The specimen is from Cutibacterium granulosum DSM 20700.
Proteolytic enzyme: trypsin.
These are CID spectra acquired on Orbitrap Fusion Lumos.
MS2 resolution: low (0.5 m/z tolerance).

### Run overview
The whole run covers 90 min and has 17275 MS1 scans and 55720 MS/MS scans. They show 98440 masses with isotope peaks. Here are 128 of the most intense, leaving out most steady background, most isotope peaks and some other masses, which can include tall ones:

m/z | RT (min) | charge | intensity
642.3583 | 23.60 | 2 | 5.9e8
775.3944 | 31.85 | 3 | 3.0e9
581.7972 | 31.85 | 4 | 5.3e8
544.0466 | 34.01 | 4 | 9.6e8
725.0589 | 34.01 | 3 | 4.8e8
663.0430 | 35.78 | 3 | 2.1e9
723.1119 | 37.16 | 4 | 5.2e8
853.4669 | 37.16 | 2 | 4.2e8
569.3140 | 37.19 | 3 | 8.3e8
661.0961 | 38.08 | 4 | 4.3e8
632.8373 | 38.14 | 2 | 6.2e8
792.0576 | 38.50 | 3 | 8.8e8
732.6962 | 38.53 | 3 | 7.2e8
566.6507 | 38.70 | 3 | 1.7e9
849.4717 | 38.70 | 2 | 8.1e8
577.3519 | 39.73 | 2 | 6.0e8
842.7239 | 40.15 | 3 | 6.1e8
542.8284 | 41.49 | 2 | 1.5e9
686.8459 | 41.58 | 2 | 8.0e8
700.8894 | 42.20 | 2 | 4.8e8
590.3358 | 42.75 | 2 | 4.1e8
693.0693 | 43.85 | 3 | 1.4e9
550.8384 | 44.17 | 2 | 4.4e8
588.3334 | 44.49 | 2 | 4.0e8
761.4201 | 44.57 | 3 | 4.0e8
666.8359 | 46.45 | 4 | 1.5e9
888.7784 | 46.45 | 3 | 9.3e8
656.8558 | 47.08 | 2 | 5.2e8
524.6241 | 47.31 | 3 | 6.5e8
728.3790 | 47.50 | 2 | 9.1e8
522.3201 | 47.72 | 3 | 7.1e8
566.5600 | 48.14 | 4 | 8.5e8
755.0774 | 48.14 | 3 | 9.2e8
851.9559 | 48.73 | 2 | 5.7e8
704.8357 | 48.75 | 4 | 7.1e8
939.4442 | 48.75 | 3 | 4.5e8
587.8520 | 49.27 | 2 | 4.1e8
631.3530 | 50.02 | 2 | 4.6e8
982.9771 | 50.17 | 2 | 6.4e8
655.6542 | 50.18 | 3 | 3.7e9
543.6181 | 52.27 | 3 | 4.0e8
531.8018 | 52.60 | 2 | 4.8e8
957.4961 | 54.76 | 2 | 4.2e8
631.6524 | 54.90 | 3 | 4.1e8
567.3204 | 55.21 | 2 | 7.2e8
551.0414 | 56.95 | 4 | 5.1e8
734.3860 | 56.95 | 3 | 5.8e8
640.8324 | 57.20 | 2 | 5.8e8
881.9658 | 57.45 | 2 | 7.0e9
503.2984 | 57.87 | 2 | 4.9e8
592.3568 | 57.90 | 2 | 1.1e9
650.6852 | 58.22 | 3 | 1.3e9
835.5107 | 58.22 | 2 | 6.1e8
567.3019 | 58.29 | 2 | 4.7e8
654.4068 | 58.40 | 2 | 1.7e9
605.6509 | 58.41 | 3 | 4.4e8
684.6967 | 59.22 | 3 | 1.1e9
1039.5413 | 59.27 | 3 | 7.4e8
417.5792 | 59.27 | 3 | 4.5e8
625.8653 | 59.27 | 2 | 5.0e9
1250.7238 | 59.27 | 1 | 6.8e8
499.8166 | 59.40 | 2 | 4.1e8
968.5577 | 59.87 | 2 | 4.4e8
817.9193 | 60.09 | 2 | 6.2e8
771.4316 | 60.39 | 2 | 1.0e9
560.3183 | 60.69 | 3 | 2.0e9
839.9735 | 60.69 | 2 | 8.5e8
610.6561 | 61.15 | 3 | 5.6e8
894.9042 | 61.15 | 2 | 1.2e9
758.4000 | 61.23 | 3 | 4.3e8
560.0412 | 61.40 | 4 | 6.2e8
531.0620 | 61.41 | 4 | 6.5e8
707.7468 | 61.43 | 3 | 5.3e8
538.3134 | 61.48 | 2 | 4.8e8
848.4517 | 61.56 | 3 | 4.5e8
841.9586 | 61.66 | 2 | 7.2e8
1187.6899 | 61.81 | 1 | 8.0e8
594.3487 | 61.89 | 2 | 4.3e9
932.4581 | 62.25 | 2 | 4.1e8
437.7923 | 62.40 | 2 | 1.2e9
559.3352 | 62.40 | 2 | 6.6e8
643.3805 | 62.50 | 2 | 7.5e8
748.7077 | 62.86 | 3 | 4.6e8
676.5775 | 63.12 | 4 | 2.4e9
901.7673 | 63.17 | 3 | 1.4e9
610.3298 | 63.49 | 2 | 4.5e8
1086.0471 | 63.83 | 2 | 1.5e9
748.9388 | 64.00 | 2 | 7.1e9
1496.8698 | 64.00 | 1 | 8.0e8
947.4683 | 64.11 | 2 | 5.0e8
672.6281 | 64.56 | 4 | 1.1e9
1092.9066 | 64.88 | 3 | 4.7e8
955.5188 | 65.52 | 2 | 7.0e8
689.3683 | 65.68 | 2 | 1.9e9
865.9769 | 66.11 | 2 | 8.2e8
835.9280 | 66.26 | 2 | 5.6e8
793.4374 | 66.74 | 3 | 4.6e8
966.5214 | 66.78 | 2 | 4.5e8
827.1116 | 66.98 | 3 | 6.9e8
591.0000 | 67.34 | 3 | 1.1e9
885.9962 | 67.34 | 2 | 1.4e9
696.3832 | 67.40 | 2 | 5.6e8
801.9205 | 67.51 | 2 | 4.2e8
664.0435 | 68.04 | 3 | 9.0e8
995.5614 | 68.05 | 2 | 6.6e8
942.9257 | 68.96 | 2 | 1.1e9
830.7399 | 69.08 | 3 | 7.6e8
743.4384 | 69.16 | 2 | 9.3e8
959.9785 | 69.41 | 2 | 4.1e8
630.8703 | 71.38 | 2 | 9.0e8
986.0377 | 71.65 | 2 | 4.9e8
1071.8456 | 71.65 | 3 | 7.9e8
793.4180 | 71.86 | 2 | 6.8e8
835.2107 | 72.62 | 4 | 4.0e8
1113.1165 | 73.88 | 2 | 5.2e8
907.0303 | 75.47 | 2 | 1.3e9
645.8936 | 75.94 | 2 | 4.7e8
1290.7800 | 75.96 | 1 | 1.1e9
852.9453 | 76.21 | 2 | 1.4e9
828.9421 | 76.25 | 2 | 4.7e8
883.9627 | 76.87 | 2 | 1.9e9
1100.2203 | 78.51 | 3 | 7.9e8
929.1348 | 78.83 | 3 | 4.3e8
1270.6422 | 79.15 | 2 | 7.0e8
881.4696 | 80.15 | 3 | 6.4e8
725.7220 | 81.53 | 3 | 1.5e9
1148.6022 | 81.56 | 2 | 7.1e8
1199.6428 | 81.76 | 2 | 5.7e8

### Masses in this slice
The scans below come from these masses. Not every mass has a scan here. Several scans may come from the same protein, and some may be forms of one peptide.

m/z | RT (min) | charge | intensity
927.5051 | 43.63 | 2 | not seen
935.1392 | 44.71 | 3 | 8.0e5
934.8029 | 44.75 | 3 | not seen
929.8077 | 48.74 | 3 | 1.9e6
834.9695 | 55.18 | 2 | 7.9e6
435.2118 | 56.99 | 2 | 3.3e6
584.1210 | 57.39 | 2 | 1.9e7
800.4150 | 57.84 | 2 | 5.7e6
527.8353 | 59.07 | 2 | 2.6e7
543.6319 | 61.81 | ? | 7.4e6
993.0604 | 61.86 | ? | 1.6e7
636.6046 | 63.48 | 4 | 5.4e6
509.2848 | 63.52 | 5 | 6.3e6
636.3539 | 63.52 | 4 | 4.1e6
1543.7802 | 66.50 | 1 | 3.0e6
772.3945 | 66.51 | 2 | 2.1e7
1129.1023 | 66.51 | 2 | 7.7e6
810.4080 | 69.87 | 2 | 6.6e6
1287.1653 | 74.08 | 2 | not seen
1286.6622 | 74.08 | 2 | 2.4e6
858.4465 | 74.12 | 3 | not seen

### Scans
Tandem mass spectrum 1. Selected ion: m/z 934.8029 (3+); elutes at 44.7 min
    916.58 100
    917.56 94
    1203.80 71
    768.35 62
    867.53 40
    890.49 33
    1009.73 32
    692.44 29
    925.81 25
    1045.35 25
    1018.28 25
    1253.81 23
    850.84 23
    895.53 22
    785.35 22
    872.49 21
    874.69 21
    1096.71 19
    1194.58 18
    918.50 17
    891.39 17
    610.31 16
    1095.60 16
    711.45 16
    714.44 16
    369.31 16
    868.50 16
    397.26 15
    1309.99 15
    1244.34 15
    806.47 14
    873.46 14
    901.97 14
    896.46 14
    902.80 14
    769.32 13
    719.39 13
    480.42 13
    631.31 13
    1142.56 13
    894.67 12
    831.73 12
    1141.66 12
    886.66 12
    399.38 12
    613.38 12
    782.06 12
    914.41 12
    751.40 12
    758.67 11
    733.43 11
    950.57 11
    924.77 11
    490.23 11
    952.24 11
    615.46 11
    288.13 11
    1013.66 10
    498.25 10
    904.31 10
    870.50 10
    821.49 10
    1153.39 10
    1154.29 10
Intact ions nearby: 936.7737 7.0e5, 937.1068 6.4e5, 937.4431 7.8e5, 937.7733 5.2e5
Top candidate: IALVTDTADLQVQTHGGGSAVGTGGM[Oxidation]TTK, probability 0.99
Assigned peaks: 610.31: y6 | 711.45: y7 +T | 768.35: y8 +G | 867.53: y9 +V | 782.06: y17++ | 831.73: y18++ +V | 895.53: y19++ +Q | 952.24: y20++ +L | 1009.73: y21++ +D | 1045.35: y22++ +A | 1095.60: y23++ +T | 1153.39: y24++ +D | 1203.80: y25++ +T | 1309.99: y27++ +LV | 397.26: b4 | 498.25: b5 +T | 613.38: b6 +D | 714.44: b7 +T | 785.35: b8 +A | 1013.66: b10 +DL | 1141.66: b11 +Q | 1018.28: b21++ | 480.42: b5-H2O | 769.32: y8 isotope | 868.50: y9 isotope

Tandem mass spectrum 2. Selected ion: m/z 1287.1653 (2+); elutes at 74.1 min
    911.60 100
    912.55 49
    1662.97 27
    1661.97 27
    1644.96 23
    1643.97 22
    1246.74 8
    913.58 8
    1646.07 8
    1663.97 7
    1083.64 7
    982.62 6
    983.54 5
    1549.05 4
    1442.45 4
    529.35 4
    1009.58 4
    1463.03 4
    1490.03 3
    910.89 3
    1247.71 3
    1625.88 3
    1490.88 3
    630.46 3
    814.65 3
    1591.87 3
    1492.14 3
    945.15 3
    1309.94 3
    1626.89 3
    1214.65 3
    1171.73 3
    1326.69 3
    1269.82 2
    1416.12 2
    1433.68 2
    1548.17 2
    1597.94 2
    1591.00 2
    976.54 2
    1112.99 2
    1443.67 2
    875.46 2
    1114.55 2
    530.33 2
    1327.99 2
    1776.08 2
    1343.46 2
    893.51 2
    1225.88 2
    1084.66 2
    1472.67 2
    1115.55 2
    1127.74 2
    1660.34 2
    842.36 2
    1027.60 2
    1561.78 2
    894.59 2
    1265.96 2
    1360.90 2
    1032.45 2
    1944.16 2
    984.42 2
Top candidate: AEALVLLSDVDSLYTAPPSTPGAER isolated at M+1, probability 0.90
Assigned peaks: 529.35: y5 | 630.46: y6 +T | 814.65: y8 +PS | 911.60: y9 +P | 982.62: y10 +A | 1083.64: y11 +T | 1246.74: y12 +Y | 1326.69: b13 | 1490.03: b14 +Y | 1591.00: b15 +T | 1661.97: b16 +A | 1643.97: b16-H2O | 1084.66: y11 isotope | 1247.71: y12 isotope | 1490.88: b14 isotope | 1644.96: b16-H2O isotope | 1662.97: b16 isotope

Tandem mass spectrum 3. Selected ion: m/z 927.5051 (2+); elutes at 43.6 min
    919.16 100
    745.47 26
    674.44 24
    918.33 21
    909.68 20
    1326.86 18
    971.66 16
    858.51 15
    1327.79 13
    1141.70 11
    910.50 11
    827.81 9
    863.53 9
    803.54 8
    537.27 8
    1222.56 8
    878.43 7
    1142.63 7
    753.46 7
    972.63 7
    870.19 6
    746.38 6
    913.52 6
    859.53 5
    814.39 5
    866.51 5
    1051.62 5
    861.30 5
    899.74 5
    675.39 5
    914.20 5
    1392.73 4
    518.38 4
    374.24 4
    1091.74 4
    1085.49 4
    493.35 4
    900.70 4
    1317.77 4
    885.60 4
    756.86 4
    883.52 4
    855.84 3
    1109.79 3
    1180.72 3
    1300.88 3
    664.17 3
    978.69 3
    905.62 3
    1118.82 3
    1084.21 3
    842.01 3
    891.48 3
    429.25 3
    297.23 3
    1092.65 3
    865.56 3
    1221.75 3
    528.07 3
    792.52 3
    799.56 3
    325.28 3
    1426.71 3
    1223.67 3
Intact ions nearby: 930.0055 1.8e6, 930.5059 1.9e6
Top candidate: QAAASVGQGILLAHYAQR, probability 0.99
Assigned peaks: 374.24: y3 +AQR | 537.27: y4 +Y | 674.44: y5 +H | 745.47: y6 +A | 858.51: y7 +L | 971.66: y8 +L | 1141.70: y10 +GI | 1326.86: y12 +GQ | 792.52: y15++ +ASV | 863.53: y17++ +AA | 429.25: b5 | 883.52: b10 | 1109.79: b12 +LL | 1180.72: b13 +A | 1317.77: b14 +H | 325.28: b4-NH3 | 753.46: b9-NH3 | 865.56: b10-H2O | 866.51: b10-NH3 | 978.69: b11-H2O | 1091.74: b12-H2O | 1300.88: b14-NH3 | 918.33: precursor-H2O++ | 675.39: y5 isotope | 746.38: y6 isotope | 859.53: y7 isotope | 972.63: y8 isotope | 1142.63: y10 isotope | 1327.79: y12 isotope

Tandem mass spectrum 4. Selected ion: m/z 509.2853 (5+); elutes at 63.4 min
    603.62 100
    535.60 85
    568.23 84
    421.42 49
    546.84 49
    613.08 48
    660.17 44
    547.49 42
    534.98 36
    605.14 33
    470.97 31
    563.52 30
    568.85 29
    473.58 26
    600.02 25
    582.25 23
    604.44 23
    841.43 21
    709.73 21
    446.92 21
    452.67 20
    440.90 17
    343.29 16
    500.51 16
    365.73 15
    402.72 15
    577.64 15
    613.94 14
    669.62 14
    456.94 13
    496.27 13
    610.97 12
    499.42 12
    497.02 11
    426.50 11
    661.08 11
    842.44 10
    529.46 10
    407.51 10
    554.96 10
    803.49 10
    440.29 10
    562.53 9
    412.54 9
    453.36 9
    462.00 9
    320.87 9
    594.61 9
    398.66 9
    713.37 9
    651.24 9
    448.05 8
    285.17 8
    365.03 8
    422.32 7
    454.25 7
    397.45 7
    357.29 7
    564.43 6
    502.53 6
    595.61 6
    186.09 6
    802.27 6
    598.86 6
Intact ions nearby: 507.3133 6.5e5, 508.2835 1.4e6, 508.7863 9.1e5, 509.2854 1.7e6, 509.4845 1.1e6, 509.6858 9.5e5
Top candidate: FAEHDLQVGQVLLTVHDLVRPR, probability 0.99
Assigned peaks: 320.87: y5++ | 446.92: y7++ +HD | 546.84: y9++ +TV | 660.17: y11++ +LL | 709.73: y12++ +V | 473.58: y12+++ | 802.27: y14++ +GQ | 534.98: y14+++ | 568.23: y15+++ +V | 610.97: y16+++ +Q | 713.37: b6 | 357.29: b6++ | 841.43: b7 +Q | 421.42: b7++ | 470.97: b8++ +V | 499.42: b9++ +G | 563.52: b10++ +Q | 613.08: b11++ +V | 669.62: b12++ +L | 582.25: b5-H2O | 842.44: b7 isotope

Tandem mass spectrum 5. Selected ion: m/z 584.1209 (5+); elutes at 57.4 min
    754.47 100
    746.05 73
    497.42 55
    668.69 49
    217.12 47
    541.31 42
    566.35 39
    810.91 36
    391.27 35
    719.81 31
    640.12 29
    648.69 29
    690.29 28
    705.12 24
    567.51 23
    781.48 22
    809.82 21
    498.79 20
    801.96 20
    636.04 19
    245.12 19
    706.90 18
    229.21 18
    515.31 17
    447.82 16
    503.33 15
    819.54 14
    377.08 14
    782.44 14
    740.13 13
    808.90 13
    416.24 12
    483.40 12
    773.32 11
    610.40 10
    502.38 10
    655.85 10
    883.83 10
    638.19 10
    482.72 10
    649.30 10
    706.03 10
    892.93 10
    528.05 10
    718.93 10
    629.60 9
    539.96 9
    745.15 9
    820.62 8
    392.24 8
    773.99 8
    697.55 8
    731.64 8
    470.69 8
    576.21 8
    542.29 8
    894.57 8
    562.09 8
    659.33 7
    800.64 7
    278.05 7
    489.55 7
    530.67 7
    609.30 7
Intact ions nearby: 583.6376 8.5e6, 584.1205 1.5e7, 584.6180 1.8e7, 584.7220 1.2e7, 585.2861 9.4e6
Top candidate: LDGREPILVSSGAIATGFPALGMPHRPR isolated at M+1, probability 0.90
Assigned peaks: 566.35: y10++ | 754.47: y14++ | 810.91: y15++ +I | 229.21: b2 +LD | 781.48: b7 | 391.27: b7++ | 894.57: b8 +L | 447.82: b8++ | 497.42: b9++ +V | 648.69: b13++ | 705.12: b14++ +I | 819.54: b17++ +ATG | 541.31: y15+++ or b10++ | 668.69: y12++ or b6 | 782.44: b7 isotope

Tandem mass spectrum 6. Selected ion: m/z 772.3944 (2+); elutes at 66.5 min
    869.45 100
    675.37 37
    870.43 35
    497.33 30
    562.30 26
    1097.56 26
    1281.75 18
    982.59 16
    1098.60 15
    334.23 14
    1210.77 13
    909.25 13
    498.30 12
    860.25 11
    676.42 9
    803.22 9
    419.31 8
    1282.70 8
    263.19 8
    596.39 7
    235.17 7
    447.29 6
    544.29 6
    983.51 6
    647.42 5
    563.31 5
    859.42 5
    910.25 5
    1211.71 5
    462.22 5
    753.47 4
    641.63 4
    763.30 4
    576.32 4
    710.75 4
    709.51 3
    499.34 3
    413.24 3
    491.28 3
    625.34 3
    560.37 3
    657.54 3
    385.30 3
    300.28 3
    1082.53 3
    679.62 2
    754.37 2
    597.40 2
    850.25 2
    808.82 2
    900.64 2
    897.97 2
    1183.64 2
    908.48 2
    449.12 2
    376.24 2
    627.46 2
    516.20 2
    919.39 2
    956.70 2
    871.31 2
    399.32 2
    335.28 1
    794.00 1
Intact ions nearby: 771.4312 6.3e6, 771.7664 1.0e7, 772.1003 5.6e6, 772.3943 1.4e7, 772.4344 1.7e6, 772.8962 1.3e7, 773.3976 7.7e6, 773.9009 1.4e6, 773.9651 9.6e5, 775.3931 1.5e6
Top candidate: YVAIDIPFYTGER, probability 0.99
Assigned peaks: 462.22: y4 | 625.34: y5 +Y | 869.45: y7 +PF | 982.59: y8 +I | 1097.56: y9 +D | 1210.77: y10 +I | 1281.75: y11 +A | 263.19: b2 +YV | 334.23: b3 +A | 447.29: b4 +I | 562.30: b5 +D | 675.37: b6 +I | 1082.53: b9 +PFY | 1183.64: b10 +T | 544.29: b5-H2O | 657.54: b6-H2O | 235.17: a2 | 419.31: a4 | 647.42: a6 | 563.31: b5 isotope | 676.42: b6 isotope | 870.43: y7 isotope | 983.51: y8 isotope | 1098.60: y9 isotope | 1211.71: y10 isotope | 1282.70: y11 isotope

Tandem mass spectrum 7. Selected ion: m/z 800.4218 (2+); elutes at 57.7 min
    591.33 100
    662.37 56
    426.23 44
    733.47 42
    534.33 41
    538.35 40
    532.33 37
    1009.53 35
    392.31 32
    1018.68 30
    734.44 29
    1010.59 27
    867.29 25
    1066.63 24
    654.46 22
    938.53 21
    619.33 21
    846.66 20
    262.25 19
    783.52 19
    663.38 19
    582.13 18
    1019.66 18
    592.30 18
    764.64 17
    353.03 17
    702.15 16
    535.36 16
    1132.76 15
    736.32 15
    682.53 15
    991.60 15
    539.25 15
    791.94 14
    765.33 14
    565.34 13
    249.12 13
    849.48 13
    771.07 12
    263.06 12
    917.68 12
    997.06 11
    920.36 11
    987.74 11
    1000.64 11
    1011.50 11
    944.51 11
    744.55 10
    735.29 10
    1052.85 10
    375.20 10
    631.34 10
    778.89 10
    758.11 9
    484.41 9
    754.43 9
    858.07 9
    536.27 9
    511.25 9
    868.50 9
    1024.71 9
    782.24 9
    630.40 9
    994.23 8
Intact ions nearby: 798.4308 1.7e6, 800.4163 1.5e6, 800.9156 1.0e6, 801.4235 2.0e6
Top candidate: no peptide assigned

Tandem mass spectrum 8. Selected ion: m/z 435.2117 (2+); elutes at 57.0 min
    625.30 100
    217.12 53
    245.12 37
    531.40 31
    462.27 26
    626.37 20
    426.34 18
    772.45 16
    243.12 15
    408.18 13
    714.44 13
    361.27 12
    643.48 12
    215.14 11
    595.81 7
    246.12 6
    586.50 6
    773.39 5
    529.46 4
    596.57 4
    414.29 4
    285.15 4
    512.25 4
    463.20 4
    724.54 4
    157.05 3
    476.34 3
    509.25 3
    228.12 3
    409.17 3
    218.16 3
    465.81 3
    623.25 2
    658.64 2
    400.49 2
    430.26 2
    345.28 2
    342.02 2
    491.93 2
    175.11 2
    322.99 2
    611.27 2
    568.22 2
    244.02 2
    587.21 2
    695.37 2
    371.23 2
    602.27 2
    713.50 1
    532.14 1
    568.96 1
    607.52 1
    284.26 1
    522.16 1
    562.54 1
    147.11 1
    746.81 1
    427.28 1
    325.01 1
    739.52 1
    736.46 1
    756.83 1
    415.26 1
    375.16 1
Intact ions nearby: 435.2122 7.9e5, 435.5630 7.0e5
Against scan 6, the neutral mass is about 674.37 Da lighter. Shared peaks include scan 6's y4 and y5. Moved by the same mass: that scan's b9 to 408.18 (b3 here), b10 to 509.25 (b4 here).
Top candidate: PFYTGER, probability 0.98
Assigned peaks: 175.11: y1 +R | 361.27: y3 +GE | 462.27: y4 +T | 625.30: y5 +Y | 772.45: y6 +F | 245.12: b2 +PF | 408.18: b3 +Y | 509.25: b4 +T | 157.05: y1-H2O | 217.12: a2 | 426.34: precursor-H2O++ | 409.17: b3 isotope | 463.20: y4 isotope | 626.37: y5 isotope | 773.39: y6 isotope

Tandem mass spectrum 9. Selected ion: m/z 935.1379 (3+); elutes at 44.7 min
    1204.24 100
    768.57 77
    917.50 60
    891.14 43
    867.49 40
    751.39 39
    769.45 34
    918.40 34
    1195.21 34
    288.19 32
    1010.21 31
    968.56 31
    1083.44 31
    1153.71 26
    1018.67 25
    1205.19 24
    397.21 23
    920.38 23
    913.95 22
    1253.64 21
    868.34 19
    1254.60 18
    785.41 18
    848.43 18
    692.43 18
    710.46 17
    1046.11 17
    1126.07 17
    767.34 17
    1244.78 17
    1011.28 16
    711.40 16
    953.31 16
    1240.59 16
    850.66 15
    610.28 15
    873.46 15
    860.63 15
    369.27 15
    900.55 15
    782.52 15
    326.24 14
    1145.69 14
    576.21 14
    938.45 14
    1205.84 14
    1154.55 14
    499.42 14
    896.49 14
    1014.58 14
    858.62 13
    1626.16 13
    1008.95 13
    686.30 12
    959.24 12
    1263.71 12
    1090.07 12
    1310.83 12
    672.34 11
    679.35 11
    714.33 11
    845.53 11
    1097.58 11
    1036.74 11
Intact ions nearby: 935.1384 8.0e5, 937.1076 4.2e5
Relative to scan 1, the neutral mass is about 1.01 Da heavier. The peaks in common include scan 1's b21++, y6, y8, y9, y17++, y21++, y24++ and y25++.
Top candidate: IALVTDTADLQVQ[Deamidated]THGGGSAVGTGGM[Oxidation]TTK, probability 0.60; or IALVTDTADLQ[Deamidated]VQTHGGGSAVGTGGM[Oxidation]TTK, probability 0.05; or something unlisted, probability 0.35
Assigned peaks (first sequence): 610.28: y6 | 768.57: y8 +GT | 867.49: y9 +V | 938.45: y10 +A | 782.52: y17++ | 1010.21: y21++ | 1153.71: y24++ +DTA | 1204.24: y25++ +T | 1253.64: y26++ +V | 397.21: b4 | 714.33: b7 +TDT | 785.41: b8 +A | 900.55: b9 +D | 1240.59: b12 +LQV | 1018.67: b21++ | 1097.58: b23++ +GT | 1126.07: b24++ +G | 920.38: y10-H2O | 1036.74: y22-H2O++ | 1195.21: y25-H2O++ | 1244.78: y26-H2O++ | 1145.69: b25-H2O++ | 369.27: a4 | 769.45: y8 isotope | 868.34: y9 isotope

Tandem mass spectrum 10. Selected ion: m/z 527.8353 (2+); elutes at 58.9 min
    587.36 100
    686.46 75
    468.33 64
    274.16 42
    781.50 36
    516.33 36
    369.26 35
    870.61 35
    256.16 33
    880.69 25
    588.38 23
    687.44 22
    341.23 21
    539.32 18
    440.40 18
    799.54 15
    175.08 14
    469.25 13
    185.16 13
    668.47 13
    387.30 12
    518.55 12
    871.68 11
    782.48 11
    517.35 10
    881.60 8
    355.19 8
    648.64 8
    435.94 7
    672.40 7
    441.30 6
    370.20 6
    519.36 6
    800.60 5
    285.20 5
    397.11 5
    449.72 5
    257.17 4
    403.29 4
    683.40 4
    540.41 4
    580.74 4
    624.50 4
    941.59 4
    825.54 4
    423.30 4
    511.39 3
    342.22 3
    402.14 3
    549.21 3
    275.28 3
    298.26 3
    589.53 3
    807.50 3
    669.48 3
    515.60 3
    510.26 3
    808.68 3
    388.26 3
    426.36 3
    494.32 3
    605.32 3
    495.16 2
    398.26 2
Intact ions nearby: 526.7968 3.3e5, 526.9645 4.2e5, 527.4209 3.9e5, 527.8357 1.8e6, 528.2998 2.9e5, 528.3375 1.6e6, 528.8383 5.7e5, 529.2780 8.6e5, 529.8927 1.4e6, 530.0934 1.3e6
Top candidate: LAALVAELVR, probability 0.99
Assigned peaks: 175.08: y1 +R | 274.16: y2 +V | 387.30: y3 +L | 516.33: y4 +E | 587.36: y5 +A | 686.46: y6 +V | 799.54: y7 +L | 870.61: y8 +A | 435.94: y8++ | 941.59: y9 +A | 185.16: b2 +LA | 256.16: b3 +A | 369.26: b4 +L | 468.33: b5 +V | 539.32: b6 +A | 781.50: b8 +EL | 880.69: b9 +V | 341.23: a4 | 511.39: a6 | 668.47: b7 or y6-H2O | 388.26: y3 isotope | 469.25: b5 isotope | 517.35: y4 isotope | 540.41: b6 isotope | 588.38: y5 isotope | 687.44: y6 isotope | 800.60: y7 isotope | 871.68: y8 isotope | 881.60: b9 isotope

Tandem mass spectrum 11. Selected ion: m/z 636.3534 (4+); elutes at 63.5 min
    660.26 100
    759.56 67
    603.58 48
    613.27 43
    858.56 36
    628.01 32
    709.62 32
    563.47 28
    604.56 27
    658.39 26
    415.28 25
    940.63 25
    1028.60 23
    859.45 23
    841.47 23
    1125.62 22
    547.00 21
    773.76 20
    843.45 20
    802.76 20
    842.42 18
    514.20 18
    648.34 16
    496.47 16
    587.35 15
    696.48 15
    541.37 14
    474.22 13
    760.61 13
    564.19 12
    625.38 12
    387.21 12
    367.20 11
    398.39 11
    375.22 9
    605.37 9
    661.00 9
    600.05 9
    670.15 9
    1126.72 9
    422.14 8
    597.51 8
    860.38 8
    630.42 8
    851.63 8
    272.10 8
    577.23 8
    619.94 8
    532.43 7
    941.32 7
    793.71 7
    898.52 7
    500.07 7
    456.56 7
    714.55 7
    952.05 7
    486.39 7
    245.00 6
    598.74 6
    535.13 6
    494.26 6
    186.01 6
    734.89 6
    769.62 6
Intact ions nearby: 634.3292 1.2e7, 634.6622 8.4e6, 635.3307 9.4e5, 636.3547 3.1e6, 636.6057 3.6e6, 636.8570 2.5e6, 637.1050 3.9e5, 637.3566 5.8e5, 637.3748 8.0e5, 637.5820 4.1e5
Same neutral mass as scan 4, at another charge and at about the same time. Shared peaks include scan 4's b7, b10++, b11++, y9++, y11++, y12++ and y14+++.
Top candidate: FAEHDLQVGQVLLTVHDLVRPR, probability 0.99
Assigned peaks: 272.10: y2 +PR | 496.47: y8++ | 547.00: y9++ +T | 603.58: y10++ +L | 660.26: y11++ +L | 709.62: y12++ +V | 773.76: y13++ +Q | 535.13: y14+++ +G | 851.63: y15++ +V | 841.47: b7 | 940.63: b8 +V | 1125.62: b10 +GQ | 563.47: b10++ | 613.27: b11++ +V | 952.05: b17++ | 1126.72: b10 isotope

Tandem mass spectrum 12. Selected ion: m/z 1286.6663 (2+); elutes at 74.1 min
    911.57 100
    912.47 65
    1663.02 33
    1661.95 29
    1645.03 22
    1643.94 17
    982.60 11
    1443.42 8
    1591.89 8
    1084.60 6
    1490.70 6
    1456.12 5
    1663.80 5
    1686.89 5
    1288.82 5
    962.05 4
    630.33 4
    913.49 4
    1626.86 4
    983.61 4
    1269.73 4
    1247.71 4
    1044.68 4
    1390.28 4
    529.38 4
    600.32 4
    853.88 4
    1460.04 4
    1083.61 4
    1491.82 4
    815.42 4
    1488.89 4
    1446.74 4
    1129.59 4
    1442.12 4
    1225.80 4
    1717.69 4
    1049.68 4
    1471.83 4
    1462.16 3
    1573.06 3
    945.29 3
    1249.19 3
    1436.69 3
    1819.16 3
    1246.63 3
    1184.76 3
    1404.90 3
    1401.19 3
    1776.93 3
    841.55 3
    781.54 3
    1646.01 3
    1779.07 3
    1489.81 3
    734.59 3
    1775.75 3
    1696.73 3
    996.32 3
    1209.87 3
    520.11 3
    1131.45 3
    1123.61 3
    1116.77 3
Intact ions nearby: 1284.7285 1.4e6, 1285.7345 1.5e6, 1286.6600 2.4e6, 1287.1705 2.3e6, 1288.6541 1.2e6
Top candidate: AEALVLLSDVDSLYTAPPSTPGAER, probability 0.90
Assigned peaks: 529.38: y5 | 630.33: y6 +T | 911.57: y9 +PPS | 982.60: y10 +A | 1083.61: y11 +T | 1246.63: y12 +Y | 1446.74: y14 +SL | 781.54: y15++ +D | 1661.95: b16 | 1471.83: b14-H2O | 1643.94: b16-H2O | 912.47: y9 isotope | 1663.02: b16 isotope

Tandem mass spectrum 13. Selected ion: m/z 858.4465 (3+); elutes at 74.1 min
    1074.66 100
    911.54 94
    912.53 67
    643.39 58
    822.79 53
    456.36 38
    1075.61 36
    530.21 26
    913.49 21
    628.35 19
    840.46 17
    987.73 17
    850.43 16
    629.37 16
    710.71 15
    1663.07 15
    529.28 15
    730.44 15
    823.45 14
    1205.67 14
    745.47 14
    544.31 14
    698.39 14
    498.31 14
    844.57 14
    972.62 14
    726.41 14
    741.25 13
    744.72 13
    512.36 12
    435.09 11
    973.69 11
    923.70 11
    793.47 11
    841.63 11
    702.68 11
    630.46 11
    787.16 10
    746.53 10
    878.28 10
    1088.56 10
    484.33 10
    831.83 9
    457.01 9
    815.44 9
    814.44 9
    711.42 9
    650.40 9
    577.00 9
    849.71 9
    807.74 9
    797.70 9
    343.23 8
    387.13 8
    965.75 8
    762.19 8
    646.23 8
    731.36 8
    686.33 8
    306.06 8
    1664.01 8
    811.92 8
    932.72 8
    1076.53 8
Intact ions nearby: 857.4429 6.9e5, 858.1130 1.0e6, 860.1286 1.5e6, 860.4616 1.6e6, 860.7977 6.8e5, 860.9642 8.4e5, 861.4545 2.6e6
Top candidate: AEALVLLSDVDSLYTAPPSTPGAER isolated at M+1, probability 0.90
Assigned peaks: 529.28: y5 | 814.44: y8 +PST | 911.54: y9 +P | 484.33: b5 | 797.70: b8 +LLS | 745.47: b14++ | 831.83: b16++ +TA | 512.36: y5-NH3 | 787.16: b15-H2O++ | 822.79: b16-H2O++ | 456.36: y9++ or a5

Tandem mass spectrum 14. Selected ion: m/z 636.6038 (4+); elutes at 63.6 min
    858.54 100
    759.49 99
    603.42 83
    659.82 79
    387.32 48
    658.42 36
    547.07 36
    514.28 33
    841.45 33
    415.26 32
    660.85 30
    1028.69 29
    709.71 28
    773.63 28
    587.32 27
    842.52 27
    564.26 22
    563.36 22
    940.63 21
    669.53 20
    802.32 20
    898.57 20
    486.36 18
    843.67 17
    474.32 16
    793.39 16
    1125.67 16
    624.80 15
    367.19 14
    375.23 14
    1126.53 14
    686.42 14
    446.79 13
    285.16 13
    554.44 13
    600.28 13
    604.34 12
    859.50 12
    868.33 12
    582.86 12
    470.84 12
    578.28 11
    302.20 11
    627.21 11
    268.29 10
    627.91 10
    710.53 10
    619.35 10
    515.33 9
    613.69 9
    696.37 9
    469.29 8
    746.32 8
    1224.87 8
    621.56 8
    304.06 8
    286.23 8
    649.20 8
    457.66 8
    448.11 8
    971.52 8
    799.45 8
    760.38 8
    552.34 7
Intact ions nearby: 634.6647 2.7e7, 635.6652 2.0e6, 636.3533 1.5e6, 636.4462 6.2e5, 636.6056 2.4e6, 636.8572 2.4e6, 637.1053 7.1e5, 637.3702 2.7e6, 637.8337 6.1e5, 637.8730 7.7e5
Top candidate: FAEHDLQVGQVLLTVHDLVRPR isolated at M+1, probability 0.98
Assigned peaks: 446.79: y7++ | 547.07: y9++ +TV | 603.42: y10++ +L | 659.82: y11++ +L | 709.71: y12++ +V | 773.63: y13++ +Q | 802.32: y14++ +G | 799.45: y21+++ | 600.28: b5 | 841.45: b7 +LQ | 940.63: b8 +V | 470.84: b8++ | 1125.67: b10 +GQ | 563.36: b10++ | 669.53: b12++ +VL | 1126.53: b10 isotope

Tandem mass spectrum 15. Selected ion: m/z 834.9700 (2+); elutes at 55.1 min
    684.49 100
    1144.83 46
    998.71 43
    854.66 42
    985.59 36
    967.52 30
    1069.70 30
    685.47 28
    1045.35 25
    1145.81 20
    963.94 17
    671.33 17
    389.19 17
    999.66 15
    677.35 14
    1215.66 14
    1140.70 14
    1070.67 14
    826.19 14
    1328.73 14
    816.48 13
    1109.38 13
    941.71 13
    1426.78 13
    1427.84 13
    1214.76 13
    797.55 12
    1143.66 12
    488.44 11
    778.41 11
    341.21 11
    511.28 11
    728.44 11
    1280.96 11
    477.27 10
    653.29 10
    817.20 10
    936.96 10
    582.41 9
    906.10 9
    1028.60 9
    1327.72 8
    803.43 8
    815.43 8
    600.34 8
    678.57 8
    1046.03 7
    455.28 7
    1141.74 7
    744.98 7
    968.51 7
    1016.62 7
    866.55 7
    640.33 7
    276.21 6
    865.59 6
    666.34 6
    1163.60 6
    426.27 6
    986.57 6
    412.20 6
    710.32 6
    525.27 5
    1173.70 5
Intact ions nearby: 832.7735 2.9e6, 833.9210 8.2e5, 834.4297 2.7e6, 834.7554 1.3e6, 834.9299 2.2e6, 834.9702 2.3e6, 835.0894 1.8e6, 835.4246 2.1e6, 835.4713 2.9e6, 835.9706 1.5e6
Top candidate: LDAAGTAAGSGIPVVLTR, probability 0.99
Assigned peaks: 276.21: y2 +TR | 389.19: y3 +L | 488.44: y4 +V | 684.49: y6 +PV | 797.55: y7 +I | 854.66: y8 +G | 941.71: y9 +S | 998.71: y10 +G | 1069.70: y11 +A | 1140.70: y12 +A | 778.41: y17++ | 600.34: b7 | 671.33: b8 +A | 728.44: b9 +G | 815.43: b10 +S | 985.59: b12 +GI | 511.28: b6-H2O | 582.41: b7-H2O | 653.29: b8-H2O | 710.32: b9-H2O | 967.52: b12-H2O | 1163.60: b14-H2O | 826.19: precursor-H2O++ | 685.47: y6 isotope | 968.51: b12-H2O isotope | 986.57: b12 isotope | 999.66: y10 isotope | 1070.67: y11 isotope | 1141.74: y12 isotope

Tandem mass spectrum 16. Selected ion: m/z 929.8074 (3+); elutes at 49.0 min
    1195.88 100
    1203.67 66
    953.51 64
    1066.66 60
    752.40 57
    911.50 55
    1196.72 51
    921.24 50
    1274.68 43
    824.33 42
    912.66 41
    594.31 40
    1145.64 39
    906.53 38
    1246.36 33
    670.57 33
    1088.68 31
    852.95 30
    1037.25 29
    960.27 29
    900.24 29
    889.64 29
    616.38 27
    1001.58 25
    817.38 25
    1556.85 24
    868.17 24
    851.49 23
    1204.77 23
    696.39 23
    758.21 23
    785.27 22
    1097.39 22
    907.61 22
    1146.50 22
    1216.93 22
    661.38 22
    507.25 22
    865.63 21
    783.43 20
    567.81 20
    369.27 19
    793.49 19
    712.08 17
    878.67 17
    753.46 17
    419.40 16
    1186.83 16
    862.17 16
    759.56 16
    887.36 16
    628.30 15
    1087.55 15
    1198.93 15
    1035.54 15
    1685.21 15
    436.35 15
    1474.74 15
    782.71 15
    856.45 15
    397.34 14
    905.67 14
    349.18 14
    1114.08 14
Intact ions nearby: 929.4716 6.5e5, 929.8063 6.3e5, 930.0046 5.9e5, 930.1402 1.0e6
Top candidate: IALVTDTADLQVQTHGGGSAVGTGGMTTK isolated at M+1, probability 0.90
Assigned peaks: 349.18: y3 +TTK | 594.31: y6 +GGM | 752.40: y8 +GT | 851.49: y9 +V | 1066.66: y12 +GSA | 887.36: y19++ | 1001.58: y21++ +DL | 1037.25: y22++ +A | 1087.55: y23++ +T | 1195.88: y25++ +TD | 397.34: b4 | 785.27: b8 | 889.64: b18++ | 1097.39: b23++ | 878.67: y19-H2O++ | 1186.83: y25-H2O++ | 696.39: b7-H2O | 369.27: a4 | 753.46: y8 isotope

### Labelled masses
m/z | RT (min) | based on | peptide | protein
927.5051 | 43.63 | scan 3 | QAAASVGQGILLAHYAQR | proB
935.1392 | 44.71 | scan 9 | IALVTDTADLQVQ[Deamidated]THGGGSAVGTGGM[Oxidation]TTK (uncertain) | proB, if the peptide is right
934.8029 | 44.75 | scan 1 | IALVTDTADLQVQTHGGGSAVGTGGM[Oxidation]TTK | proB
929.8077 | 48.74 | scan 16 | IALVTDTADLQVQTHGGGSAVGTGGMTTK isolated at M+1 | proB
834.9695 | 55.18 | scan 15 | LDAAGTAAGSGIPVVLTR | proB
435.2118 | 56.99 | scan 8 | PFYTGER | cpfC
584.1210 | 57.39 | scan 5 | LDGREPILVSSGAIATGFPALGMPHRPR isolated at M+1 | proB
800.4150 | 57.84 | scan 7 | unknown | -
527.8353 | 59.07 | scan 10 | LAALVAELVR | proB
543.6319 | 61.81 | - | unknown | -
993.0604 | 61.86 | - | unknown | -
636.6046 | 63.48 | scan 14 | FAEHDLQVGQVLLTVHDLVRPR isolated at M+1 | proB
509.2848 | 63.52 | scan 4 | FAEHDLQVGQVLLTVHDLVRPR | proB
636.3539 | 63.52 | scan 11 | FAEHDLQVGQVLLTVHDLVRPR | proB
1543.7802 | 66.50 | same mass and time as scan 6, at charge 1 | YVAIDIPFYTGER | cpfC
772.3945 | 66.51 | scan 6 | YVAIDIPFYTGER | cpfC
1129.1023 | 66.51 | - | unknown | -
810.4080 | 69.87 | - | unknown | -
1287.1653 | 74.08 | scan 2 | AEALVLLSDVDSLYTAPPSTPGAER isolated at M+1 | proB
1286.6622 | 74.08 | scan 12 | AEALVLLSDVDSLYTAPPSTPGAER | proB
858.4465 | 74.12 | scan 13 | AEALVLLSDVDSLYTAPPSTPGAER isolated at M+1 | proB

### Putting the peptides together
- Scans 1, 2, 3, 4, 5, 10, 11, 12, 13, 14, 15 and 16: 7 peptides of Glutamate 5-kinase (proB, A0A9X5LUE2). These scans cover residues 40-67, 73-112 and 152-233 of its 369 residues. Scan 9 may belong here too.
- Scans 6 and 8: 2 peptides of Multifunctional fusion protein (cpfC, U1EYM2). These scans cover residues 786-798 of its 811 residues.